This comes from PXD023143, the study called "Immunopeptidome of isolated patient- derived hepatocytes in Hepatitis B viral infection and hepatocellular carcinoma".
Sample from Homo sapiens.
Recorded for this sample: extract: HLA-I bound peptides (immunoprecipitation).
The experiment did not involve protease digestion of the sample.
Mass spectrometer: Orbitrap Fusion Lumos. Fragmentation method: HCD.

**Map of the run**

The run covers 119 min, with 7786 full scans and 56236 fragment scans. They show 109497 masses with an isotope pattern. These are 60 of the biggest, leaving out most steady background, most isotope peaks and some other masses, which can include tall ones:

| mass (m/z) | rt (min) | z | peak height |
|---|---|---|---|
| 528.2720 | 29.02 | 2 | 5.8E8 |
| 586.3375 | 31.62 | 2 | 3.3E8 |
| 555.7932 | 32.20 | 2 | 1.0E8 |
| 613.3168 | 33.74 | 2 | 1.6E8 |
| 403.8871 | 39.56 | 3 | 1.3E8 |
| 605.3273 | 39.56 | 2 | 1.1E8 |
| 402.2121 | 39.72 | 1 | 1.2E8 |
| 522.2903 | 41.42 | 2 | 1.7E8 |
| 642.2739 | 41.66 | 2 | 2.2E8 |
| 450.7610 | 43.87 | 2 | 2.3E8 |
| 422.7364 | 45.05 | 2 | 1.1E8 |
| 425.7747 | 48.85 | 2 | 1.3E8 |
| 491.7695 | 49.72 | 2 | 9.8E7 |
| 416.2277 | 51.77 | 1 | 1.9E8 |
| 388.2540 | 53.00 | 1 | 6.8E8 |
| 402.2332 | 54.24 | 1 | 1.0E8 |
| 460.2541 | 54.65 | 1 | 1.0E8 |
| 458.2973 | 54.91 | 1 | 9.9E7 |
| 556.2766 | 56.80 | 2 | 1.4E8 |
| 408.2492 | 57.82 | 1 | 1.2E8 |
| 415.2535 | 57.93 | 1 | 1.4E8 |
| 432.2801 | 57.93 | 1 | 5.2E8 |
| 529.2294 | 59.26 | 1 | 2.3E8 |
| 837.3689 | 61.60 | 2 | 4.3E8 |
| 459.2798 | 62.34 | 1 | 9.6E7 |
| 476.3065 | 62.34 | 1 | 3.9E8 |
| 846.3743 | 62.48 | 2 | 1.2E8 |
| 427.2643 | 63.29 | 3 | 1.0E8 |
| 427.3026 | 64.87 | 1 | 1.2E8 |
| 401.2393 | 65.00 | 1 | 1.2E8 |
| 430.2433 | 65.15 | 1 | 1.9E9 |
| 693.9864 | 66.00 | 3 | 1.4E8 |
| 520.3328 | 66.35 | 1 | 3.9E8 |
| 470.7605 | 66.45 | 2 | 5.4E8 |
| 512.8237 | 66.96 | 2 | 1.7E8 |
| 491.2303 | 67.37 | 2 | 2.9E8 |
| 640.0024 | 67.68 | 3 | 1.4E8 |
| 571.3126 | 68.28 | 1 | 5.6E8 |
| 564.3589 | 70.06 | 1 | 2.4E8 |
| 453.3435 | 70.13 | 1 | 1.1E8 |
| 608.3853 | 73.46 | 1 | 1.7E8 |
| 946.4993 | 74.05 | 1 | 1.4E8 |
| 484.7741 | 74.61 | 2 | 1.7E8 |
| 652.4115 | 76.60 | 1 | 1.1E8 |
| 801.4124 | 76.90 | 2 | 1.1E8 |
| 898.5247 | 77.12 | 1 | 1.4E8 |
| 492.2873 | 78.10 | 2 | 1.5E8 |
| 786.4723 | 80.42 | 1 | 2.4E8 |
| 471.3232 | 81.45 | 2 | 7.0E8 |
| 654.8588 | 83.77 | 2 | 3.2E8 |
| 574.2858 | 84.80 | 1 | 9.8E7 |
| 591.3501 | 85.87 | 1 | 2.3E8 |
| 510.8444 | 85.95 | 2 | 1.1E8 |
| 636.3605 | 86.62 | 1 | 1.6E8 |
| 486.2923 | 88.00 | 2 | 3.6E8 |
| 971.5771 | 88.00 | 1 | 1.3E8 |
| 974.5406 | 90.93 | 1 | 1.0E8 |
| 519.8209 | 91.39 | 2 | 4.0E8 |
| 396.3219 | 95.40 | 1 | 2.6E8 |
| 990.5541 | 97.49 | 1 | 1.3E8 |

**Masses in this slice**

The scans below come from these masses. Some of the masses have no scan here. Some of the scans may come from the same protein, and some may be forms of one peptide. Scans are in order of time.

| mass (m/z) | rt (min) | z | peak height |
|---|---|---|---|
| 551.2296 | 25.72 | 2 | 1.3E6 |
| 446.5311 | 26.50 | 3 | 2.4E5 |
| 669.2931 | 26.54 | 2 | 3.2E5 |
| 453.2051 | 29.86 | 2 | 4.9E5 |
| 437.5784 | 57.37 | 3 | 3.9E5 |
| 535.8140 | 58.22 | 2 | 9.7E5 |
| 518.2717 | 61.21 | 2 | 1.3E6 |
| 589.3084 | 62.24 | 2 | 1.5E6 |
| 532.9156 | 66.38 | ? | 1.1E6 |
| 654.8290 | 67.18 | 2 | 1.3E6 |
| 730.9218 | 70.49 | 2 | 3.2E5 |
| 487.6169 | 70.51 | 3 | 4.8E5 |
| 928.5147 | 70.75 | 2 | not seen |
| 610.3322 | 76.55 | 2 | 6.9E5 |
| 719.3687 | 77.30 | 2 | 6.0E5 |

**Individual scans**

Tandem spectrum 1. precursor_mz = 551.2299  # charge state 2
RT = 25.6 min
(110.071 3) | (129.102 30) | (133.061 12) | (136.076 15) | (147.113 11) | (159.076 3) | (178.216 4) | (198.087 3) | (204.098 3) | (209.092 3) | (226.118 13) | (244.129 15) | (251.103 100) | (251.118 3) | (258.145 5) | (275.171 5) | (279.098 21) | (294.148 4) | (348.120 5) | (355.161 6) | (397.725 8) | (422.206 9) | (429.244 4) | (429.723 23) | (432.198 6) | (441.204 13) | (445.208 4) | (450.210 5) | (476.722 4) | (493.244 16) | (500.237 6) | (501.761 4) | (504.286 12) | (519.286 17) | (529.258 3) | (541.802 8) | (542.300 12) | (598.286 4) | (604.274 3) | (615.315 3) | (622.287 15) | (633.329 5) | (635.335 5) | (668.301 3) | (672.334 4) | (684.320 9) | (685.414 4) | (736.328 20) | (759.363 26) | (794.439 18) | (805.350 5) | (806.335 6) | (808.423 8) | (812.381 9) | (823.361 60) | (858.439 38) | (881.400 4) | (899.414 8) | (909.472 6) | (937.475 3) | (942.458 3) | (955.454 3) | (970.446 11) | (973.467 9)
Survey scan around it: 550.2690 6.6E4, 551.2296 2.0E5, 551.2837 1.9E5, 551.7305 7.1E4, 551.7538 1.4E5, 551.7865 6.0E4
Putative peptide: DYSNEAM(ox)QK
Certainty: 99%
Peak identities:
| m/z | ion |
|---|---|
| 147.113 | y1 +K |
| 275.171 | y2 +Q |
| 422.206 | y3 +M(ox) |
| 493.244 | y4 +A |
| 622.287 | y5 +E |
| 736.328 | y6 +N |
| 823.361 | y7 +S |
| 279.098 | b2 +DY |
| 129.102 | y1-H2O |
| 258.145 | y2-NH3 |
| 429.244 | y4-CH4SO |
| 604.274 | y5-H2O |
| 672.334 | y6-CH4SO |
| 759.363 | y7-CH4SO |
| 805.350 | y7-H2O |
| 806.335 | y7-NH3 |
| 348.120 | b3-H2O |
| 251.103 | a2 |
| 136.076 | immonium Y |
Probably mixed in: KDPQEPIM(ox)K [z=2] - b2 244.129, y2 294.148, y4 504.286, b5 598.286, y5 633.329, b7 808.423, y7 858.439, b8 955.454, y8 973.467

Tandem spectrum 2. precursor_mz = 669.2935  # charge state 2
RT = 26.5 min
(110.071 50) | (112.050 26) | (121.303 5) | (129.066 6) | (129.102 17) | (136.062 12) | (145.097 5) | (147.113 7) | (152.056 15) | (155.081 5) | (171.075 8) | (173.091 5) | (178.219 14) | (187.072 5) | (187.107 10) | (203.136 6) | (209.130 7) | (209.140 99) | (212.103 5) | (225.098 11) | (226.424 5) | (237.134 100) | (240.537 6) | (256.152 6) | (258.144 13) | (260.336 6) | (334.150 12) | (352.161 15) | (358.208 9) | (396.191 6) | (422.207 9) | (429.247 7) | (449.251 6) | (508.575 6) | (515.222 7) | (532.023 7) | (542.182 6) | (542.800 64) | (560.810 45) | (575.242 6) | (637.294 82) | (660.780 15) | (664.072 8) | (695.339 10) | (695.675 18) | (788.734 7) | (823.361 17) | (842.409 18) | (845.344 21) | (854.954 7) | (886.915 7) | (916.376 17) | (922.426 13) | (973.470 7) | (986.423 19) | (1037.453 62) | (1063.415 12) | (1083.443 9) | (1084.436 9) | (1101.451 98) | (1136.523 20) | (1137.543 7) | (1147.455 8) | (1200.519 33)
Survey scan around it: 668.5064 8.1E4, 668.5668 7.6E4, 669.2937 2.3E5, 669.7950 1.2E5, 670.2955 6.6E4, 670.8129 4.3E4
Compared with scan 1, this peptide measures about 236.13 Da heavier. Recurring here: that scan's y1, y3 and y7. Moved by the same mass: scan 1's b2 to 515.222 (b4 here).
Putative peptide: HVDYSNEAM(ox)QK
Certainty: 99%
Peak identities:
| m/z | ion |
|---|---|
| 147.113 | y1 +K |
| 422.207 | y3 +M(ox)Q |
| 823.361 | y7 |
| 986.423 | y8 +Y |
| 1101.451 | y9 +D |
| 1200.519 | y10 +V |
| 237.134 | b2 +HV |
| 352.161 | b3 +D |
| 515.222 | b4 +Y |
| 845.344 | b7 +SNE |
| 916.376 | b8 +A |
| 1063.415 | b9 +M(ox) |
| 129.102 | y1-H2O |
| 258.144 | y2-NH3 |
| 358.208 | y3-CH4SO |
| 429.247 | y4-CH4SO |
| 922.426 | y8-CH4SO |
| 1037.453 | y9-CH4SO |
| 1083.443 | y9-H2O |
| 1136.523 | y10-CH4SO |
| 334.150 | b3-H2O |
| 209.140 | a2 |
| 637.294 | prec-CH4SO++ |
| 660.780 | prec-NH3++ |
| 110.071 | immonium H |

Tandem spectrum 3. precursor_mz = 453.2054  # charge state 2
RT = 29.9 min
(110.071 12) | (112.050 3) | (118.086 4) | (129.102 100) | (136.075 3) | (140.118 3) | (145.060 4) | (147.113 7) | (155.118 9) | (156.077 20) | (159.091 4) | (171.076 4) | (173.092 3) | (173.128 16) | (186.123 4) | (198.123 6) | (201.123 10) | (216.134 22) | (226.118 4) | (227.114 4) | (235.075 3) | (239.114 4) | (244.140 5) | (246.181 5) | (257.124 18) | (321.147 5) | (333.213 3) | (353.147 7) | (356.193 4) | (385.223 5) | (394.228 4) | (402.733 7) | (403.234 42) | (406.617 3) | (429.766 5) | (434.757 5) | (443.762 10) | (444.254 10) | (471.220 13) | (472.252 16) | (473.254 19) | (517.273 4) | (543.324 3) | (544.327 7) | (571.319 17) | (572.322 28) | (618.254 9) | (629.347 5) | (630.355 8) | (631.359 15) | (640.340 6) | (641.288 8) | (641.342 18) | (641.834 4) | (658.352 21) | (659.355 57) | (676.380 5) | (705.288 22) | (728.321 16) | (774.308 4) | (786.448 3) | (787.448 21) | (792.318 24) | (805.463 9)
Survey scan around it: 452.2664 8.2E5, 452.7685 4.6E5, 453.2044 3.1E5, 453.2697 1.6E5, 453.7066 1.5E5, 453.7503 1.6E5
Putative peptide: LSSM(ox)DVTH
Certainty: 99%
Peak identities:
| m/z | ion |
|---|---|
| 156.077 | y1 +H |
| 257.124 | y2 +T |
| 356.193 | y3 +V |
| 471.220 | y4 +D |
| 618.254 | y5 +M(ox) |
| 705.288 | y6 +S |
| 353.147 | y6++ |
| 792.318 | y7 +S |
| 201.123 | b2 +LS |
| 239.114 | y2-H2O |
| 641.288 | y6-CH4SO |
| 321.147 | y6-CH4SO++ |
| 728.321 | y7-CH4SO |
| 774.308 | y7-H2O |
| 173.128 | a2 |
| 110.071 | immonium H |

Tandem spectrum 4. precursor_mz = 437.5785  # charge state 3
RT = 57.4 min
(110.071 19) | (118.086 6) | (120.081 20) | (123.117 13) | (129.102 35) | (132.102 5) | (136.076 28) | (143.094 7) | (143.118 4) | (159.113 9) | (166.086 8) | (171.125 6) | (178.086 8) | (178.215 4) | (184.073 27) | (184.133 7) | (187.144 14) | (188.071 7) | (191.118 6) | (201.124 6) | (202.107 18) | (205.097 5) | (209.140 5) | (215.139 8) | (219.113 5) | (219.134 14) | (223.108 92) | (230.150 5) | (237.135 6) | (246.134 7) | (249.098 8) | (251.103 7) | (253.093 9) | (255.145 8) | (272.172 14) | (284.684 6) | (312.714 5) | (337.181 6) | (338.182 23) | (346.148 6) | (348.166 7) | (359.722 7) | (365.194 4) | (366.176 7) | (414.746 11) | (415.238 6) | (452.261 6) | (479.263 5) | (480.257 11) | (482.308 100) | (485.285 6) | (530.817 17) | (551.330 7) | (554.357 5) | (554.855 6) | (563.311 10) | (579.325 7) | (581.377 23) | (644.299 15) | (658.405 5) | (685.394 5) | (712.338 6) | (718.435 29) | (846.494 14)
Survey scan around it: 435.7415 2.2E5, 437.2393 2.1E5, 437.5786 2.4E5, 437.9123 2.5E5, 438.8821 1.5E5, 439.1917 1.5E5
Putative peptide: SYTLQHVPIPR
Certainty: 99%
Peak identities:
| m/z | ion |
|---|---|
| 272.172 | y2 +PR |
| 482.308 | y4 +PI |
| 581.377 | y5 +V |
| 718.435 | y6 +H |
| 359.722 | y6++ |
| 846.494 | y7 +Q |
| 530.817 | y9++ +TL |
| 251.103 | b2 +SY |
| 255.145 | y2-NH3 |
| 415.238 | y7-NH3++ |
| 712.338 | b6-H2O |
| 223.108 | a2 |
| 187.144 | int(TL-CO) |
| 209.140 | int(HV-CO) |
| 215.139 | int(TL) |
| 237.135 | int(HV) |
| 365.194 | int(QHV) |
| 480.257 | int(TLQH) |
| 110.071 | immonium H |
| 136.076 | immonium Y |

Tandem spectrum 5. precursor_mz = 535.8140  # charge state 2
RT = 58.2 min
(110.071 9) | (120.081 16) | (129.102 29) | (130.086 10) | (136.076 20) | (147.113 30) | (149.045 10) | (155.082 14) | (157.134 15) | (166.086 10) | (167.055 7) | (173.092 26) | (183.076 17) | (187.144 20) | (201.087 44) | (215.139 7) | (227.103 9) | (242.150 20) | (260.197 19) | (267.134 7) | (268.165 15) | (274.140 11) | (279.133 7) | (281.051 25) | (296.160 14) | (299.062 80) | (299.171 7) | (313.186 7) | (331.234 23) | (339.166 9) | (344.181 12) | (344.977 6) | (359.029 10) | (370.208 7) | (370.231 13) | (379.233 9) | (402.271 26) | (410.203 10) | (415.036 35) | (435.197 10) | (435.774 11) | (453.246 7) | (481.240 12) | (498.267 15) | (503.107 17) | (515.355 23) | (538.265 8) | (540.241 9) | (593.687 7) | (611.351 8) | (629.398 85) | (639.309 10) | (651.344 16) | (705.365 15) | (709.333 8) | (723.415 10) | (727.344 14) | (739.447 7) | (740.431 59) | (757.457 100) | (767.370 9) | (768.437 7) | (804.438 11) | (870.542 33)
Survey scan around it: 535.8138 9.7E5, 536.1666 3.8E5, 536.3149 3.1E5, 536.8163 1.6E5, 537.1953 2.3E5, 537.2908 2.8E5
Putative peptide: EAIQNLAAIK
Certainty: 99%
Peak identities:
| m/z | ion |
|---|---|
| 147.113 | y1 +K |
| 260.197 | y2 +I |
| 331.234 | y3 +A |
| 402.271 | y4 +A |
| 515.355 | y5 +L |
| 629.398 | y6 +N |
| 757.457 | y7 +Q |
| 379.233 | y7++ |
| 870.542 | y8 +I |
| 435.774 | y8++ |
| 201.087 | b2 +EA |
| 129.102 | y1-H2O |
| 130.086 | y1-NH3 |
| 740.431 | y7-NH3 |
| 183.076 | b2-H2O |
| 296.160 | b3-H2O |
| 538.265 | b5-H2O |
| 651.344 | b6-H2O |
| 173.092 | a2 |
| 242.150 | int(IQ) |
| 299.171 | int(NLA) |
| 313.186 | int(AIQ) |
| 370.208 | int(NLAA) |

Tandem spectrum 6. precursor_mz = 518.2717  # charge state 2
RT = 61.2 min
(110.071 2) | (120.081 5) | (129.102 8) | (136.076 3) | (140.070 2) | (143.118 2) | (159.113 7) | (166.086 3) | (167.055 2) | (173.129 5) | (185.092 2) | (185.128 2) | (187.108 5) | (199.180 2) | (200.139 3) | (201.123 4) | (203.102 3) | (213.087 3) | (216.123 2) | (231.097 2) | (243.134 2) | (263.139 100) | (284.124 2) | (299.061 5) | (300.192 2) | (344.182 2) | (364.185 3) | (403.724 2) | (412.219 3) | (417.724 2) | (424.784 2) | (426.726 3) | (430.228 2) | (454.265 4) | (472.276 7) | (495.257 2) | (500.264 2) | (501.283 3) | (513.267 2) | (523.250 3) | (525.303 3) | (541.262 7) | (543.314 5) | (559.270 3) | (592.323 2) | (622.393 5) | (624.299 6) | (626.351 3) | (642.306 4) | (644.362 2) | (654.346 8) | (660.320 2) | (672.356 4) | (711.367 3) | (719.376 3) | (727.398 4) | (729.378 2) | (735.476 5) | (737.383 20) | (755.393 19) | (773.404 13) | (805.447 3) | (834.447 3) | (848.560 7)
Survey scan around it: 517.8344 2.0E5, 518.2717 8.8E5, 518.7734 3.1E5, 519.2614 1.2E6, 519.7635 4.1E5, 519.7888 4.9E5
Putative peptide: ETAKELTPF
Certainty: 99%
Peak identities:
| m/z | ion |
|---|---|
| 166.086 | y1 +F |
| 263.139 | y2 +P |
| 364.185 | y3 +T |
| 805.447 | y7 |
| 231.097 | b2 +ET |
| 430.228 | b4 +AK |
| 559.270 | b5 +E |
| 672.356 | b6 +L |
| 773.404 | b7 +T |
| 213.087 | b2-H2O |
| 284.124 | b3-H2O |
| 412.219 | b4-H2O |
| 541.262 | b5-H2O |
| 654.346 | b6-H2O |
| 755.393 | b7-H2O |
| 426.726 | b8-H2O++ |
| 203.102 | a2 |
| 644.362 | a6 |
| 200.139 | int(AK) |
| 243.134 | int(EL) |
| 344.182 | int(ELT) |
| 472.276 | int(KELT) |
| 120.081 | immonium F |

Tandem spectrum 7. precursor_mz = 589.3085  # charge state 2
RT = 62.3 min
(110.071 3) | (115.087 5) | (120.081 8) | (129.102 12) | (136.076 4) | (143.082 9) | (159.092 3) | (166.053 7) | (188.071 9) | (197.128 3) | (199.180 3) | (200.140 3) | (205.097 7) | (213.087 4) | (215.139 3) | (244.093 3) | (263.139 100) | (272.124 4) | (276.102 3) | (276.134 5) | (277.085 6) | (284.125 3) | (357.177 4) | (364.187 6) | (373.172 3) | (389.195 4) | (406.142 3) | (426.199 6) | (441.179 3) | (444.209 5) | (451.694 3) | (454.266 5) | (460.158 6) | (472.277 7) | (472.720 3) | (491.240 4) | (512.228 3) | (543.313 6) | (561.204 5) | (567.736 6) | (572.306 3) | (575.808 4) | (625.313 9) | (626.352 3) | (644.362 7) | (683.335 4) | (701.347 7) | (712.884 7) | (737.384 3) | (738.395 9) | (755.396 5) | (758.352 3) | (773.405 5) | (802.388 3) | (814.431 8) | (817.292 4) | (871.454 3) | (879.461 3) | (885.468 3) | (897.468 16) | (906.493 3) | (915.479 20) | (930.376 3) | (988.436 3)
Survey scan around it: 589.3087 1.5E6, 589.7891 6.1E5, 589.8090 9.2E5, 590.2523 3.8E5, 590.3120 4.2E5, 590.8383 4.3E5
Compared with scan 6, the neutral mass is about 142.07 Da heavier. The peaks in common include scan 6's y2 and y3. Moved by the same mass: scan 6's b2 to 373.172 (b4 here), b4 to 572.306 (b6 here), b5 to 701.347 (b7 here), b6 to 814.431 (b8 here), b7 to 915.479 (b9 here).
Putative peptide: AAETAKELTPF
Certainty: 99%
Peak identities:
| m/z | ion |
|---|---|
| 263.139 | y2 +PF |
| 364.187 | y3 +T |
| 906.493 | y8 |
| 143.082 | b2 +AA |
| 272.124 | b3 +E |
| 373.172 | b4 +T |
| 444.209 | b5 +A |
| 572.306 | b6 +K |
| 701.347 | b7 +E |
| 814.431 | b8 +L |
| 915.479 | b9 +T |
| 426.199 | b5-H2O |
| 683.335 | b7-H2O |
| 897.468 | b9-H2O |
| 115.087 | a2 |
| 197.128 | int(LT-H2O) |
| 200.140 | int(AK) |
| 215.139 | int(LT) |
| 472.277 | int(KELT) |
| 120.081 | immonium F |

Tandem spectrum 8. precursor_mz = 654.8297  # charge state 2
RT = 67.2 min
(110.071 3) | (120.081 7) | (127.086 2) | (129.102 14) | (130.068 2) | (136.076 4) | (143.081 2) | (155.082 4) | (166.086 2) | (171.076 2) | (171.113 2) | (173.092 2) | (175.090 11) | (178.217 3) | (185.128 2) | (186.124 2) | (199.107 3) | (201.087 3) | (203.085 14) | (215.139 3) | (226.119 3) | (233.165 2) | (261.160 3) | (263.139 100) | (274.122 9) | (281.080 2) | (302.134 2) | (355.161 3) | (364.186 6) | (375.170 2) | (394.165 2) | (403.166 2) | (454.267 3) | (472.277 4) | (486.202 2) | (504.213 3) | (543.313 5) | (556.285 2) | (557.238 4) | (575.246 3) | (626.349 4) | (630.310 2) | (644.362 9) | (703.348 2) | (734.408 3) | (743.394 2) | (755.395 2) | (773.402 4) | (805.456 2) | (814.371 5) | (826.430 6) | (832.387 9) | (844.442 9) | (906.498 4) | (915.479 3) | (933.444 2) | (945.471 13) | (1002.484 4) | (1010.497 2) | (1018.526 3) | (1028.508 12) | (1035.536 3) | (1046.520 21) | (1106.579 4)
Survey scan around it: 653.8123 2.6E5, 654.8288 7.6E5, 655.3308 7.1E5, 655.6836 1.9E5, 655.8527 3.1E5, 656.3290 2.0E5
Compared with scan 7, the neutral mass is about 131.04 Da heavier. Shared peaks include that scan's y2, y3 and y8. Shifted by that mass: scan 7's b2 to 274.122 (b3 here), b3 to 403.166 (b4 here), b4 to 504.213 (b5 here), b5 to 575.246 (b6 here), b6 to 703.348 (b7 here).
Putative peptide: MAAETAKELTPF
Certainty: 99%
Peak identities:
| m/z | ion |
|---|---|
| 166.086 | y1 +F |
| 263.139 | y2 +P |
| 364.186 | y3 +T |
| 734.408 | y6 +KEL |
| 906.498 | y8 +TA |
| 1035.536 | y9 +E |
| 1106.579 | y10 +A |
| 203.085 | b2 +MA |
| 274.122 | b3 +A |
| 403.166 | b4 +E |
| 504.213 | b5 +T |
| 575.246 | b6 +A |
| 703.348 | b7 +K |
| 832.387 | b8 +E |
| 945.471 | b9 +L |
| 1046.520 | b10 +T |
| 486.202 | b5-H2O |
| 557.238 | b6-H2O |
| 814.371 | b8-H2O |
| 1028.508 | b10-H2O |
| 175.090 | a2 |
| 375.170 | a4 |
| 1018.526 | a10 |
| 143.081 | int(AA) |
| 155.082 | int(TA-H2O) |
| 171.113 | int(TP-CO) |
| 173.092 | int(TA) |
| 199.107 | int(TP) |
| 201.087 | int(AE) |
| 215.139 | int(LT) |
| 302.134 | int(AET) |
| 472.277 | int(KELT) |
| 120.081 | immonium F |

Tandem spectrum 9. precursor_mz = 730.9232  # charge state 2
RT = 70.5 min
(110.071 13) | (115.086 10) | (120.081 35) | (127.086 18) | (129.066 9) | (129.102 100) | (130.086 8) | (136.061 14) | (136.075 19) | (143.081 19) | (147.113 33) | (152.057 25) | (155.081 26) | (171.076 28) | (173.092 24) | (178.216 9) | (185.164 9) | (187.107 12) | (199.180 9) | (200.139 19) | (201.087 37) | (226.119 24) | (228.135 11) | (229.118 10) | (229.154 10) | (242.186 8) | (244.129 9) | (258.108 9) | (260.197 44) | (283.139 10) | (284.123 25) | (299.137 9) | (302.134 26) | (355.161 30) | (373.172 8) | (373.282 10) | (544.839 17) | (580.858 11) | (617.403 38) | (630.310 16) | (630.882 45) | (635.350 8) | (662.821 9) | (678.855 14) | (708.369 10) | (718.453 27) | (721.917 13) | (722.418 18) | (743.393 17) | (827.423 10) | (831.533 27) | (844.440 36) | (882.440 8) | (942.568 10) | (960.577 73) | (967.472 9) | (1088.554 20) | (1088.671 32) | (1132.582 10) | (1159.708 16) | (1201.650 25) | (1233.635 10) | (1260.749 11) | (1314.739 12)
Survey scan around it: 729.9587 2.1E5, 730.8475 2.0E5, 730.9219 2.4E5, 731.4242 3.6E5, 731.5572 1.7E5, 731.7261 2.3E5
Putative peptide: AETAKELTPFLLK
Certainty: 99%
Peak identities:
| m/z | ion |
|---|---|
| 147.113 | y1 +K |
| 260.197 | y2 +L |
| 373.282 | y3 +L |
| 617.403 | y5 +PF |
| 718.453 | y6 +T |
| 831.533 | y7 +L |
| 960.577 | y8 +E |
| 1088.671 | y9 +K |
| 544.839 | y9++ |
| 1159.708 | y10 +A |
| 1260.749 | y11 +T |
| 630.882 | y11++ |
| 201.087 | b2 +AE |
| 302.134 | b3 +T |
| 373.172 | b4 +A |
| 630.310 | b6 +KE |
| 743.393 | b7 +L |
| 844.440 | b8 +T |
| 1088.554 | b10 +PF |
| 1201.650 | b11 +L |
| 1314.739 | b12 +L |
| 129.102 | y1-H2O |
| 130.086 | y1-NH3 |
| 242.186 | y2-H2O |
| 942.568 | y8-H2O |
| 284.123 | b3-H2O |
| 355.161 | b4-H2O |
| 173.092 | a2 |
| 721.917 | prec-H2O++ |
| 200.139 | int(AK) |
| 120.081 | immonium F |
| 722.418 | prec-H2O++ 13C |

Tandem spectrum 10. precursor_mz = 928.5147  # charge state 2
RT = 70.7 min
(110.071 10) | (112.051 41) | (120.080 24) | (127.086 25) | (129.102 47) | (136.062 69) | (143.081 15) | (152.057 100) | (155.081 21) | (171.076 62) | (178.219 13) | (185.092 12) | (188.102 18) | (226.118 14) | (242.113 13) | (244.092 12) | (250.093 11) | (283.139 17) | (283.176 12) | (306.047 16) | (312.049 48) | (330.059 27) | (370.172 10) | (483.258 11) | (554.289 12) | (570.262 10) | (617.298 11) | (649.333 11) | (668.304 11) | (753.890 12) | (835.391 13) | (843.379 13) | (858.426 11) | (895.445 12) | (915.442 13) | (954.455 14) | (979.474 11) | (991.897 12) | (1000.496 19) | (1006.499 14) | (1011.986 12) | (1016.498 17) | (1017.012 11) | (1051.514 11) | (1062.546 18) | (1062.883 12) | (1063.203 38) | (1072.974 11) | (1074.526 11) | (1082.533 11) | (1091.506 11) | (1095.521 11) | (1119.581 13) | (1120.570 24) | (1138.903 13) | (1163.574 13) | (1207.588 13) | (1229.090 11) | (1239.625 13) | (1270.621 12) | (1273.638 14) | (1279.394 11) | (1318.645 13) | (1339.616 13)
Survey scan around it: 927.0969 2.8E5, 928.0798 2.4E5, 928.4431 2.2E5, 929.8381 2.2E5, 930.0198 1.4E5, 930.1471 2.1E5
Putative peptide: unidentified

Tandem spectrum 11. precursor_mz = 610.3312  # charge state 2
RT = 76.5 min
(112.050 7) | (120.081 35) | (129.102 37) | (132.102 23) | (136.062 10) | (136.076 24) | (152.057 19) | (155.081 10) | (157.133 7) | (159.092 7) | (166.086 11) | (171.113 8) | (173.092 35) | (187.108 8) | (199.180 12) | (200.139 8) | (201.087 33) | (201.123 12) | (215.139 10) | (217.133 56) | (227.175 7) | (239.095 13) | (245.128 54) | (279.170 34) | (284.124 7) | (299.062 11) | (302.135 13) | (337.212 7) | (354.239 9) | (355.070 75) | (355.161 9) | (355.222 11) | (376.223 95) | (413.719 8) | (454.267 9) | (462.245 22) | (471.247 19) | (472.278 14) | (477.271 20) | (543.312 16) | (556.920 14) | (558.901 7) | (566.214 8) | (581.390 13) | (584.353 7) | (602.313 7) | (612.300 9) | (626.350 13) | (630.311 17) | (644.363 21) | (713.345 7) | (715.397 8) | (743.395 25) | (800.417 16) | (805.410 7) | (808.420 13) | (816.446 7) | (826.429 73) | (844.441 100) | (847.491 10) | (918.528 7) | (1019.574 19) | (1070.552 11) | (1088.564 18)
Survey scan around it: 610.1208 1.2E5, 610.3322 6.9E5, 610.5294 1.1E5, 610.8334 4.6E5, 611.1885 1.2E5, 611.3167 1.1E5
Compared with scan 9, the neutral mass is about 241.18 Da lighter. Shared peaks include that scan's b2, b3, b6, b7, b8 and b10. Shifted by that mass: scan 9's y3 to 132.102 (y1 here), y5 to 376.223 (y3 here), y6 to 477.271 (y4 here), y9 to 847.491 (y7 here), y10 to 918.528 (y8 here).
Putative peptide: AETAKELTPFL
Certainty: 99%
Peak identities:
| m/z | ion |
|---|---|
| 132.102 | y1 +L |
| 279.170 | y2 +F |
| 376.223 | y3 +P |
| 477.271 | y4 +T |
| 847.491 | y7 +KEL |
| 918.528 | y8 +A |
| 1019.574 | y9 +T |
| 201.087 | b2 +AE |
| 302.135 | b3 +T |
| 630.311 | b6 +AKE |
| 743.395 | b7 +L |
| 844.441 | b8 +T |
| 471.247 | b9++ +P |
| 1088.564 | b10 +F |
| 284.124 | b3-H2O |
| 355.161 | b4-H2O |
| 612.300 | b6-H2O |
| 826.429 | b8-H2O |
| 413.719 | b8-H2O++ |
| 462.245 | b9-H2O++ |
| 1070.552 | b10-H2O |
| 173.092 | a2 |
| 602.313 | a6 |
| 715.397 | a7 |
| 816.446 | a8 |
| 200.139 | int(AK) |
| 215.139 | int(LT) |
| 217.133 | int(PF-CO) |
| 245.128 | int(PF) |
| 472.278 | int(KELT) |
| 120.081 | immonium F |

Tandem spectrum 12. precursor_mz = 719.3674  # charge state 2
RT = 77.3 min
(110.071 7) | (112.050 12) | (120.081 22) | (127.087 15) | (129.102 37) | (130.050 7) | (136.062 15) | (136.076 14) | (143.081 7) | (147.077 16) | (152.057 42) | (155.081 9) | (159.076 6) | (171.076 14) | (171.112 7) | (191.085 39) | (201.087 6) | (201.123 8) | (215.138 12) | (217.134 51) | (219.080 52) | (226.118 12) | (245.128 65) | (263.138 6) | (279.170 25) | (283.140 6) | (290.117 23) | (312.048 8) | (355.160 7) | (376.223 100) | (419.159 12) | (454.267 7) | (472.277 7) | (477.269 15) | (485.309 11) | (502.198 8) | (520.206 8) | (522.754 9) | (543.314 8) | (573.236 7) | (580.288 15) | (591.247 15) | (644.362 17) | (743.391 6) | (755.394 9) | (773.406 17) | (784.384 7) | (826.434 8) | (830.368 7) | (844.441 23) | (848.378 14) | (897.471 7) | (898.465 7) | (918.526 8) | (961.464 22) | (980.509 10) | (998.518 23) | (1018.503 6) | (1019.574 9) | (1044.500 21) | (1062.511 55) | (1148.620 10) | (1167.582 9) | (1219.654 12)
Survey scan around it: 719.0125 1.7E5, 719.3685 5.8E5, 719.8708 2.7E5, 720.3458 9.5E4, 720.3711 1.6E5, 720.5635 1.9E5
Against scan 11, this peptide measures about 218.07 Da heavier. Recurring here: that scan's y2, y3, y4, y8 and y9. Shifted by that mass: that scan's b2 to 419.159 (b4 here), b3 to 520.206 (b5 here), b6 to 848.378 (b8 here), b7 to 961.464 (b9 here), b8 to 1062.511 (b10 here).
Putative peptide: M(ox)AAETAKELTPFL
Certainty: 99%
Peak identities:
| m/z | ion |
|---|---|
| 279.170 | y2 +FL |
| 376.223 | y3 +P |
| 477.269 | y4 +T |
| 918.526 | y8 |
| 1019.574 | y9 +T |
| 1148.620 | y10 +E |
| 1219.654 | y11 +A |
| 219.080 | b2 +M(ox)A |
| 290.117 | b3 +A |
| 419.159 | b4 +E |
| 520.206 | b5 +T |
| 591.247 | b6 +A |
| 848.378 | b8 +KE |
| 961.464 | b9 +L |
| 1062.511 | b10 +T |
| 580.288 | b11++ +P |
| 155.081 | b2-CH4SO |
| 226.118 | b3-CH4SO |
| 355.160 | b4-CH4SO |
| 502.198 | b5-H2O |
| 573.236 | b6-H2O |
| 784.384 | b8-CH4SO |
| 830.368 | b8-H2O |
| 897.471 | b9-CH4SO |
| 998.518 | b10-CH4SO |
| 1044.500 | b10-H2O |
| 522.754 | b10-H2O++ |
| 191.085 | a2 |
| 143.081 | int(AA) |
| 201.087 | int(AE) |
| 215.138 | int(LT) |
| 217.134 | int(PF-CO) |
| 245.128 | int(PF) |
| 472.277 | int(KELT) |
| 120.081 | immonium F |

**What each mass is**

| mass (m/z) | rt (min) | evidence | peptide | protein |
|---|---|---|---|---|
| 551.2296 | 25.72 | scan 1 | DYSNEAM(ox)QK | GLYAT |
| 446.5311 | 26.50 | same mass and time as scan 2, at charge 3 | HVDYSNEAM(ox)QK | GLYAT |
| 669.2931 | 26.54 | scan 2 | HVDYSNEAM(ox)QK | GLYAT |
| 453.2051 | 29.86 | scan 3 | LSSM(ox)DVTH | GLYAT |
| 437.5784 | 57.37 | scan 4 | SYTLQHVPIPR | GLYAT |
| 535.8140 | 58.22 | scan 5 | EAIQNLAAIK | GLYAT |
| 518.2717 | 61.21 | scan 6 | ETAKELTPF | GLYAT |
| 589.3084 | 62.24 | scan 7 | AAETAKELTPF | GLYAT |
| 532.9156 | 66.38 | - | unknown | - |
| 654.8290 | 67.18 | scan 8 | MAAETAKELTPF | GLYAT |
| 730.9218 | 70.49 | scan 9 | AETAKELTPFLLK | GLYAT |
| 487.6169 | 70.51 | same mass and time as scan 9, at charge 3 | AETAKELTPFLLK | GLYAT |
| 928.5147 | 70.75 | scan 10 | unknown | - |
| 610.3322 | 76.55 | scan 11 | AETAKELTPFL | GLYAT |
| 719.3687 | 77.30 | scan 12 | M(ox)AAETAKELTPFL | GLYAT |

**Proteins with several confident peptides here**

- Scans 1, 2, 3, 4, 5, 6, 7, 8, 9, 11 and 12: 11 peptides of Glycine N-acyltransferase (GLYAT, Q6IB77). These scans cover residues 113-122, 135-149, 170-177, 264-274 and 276-286 of its 296 residues.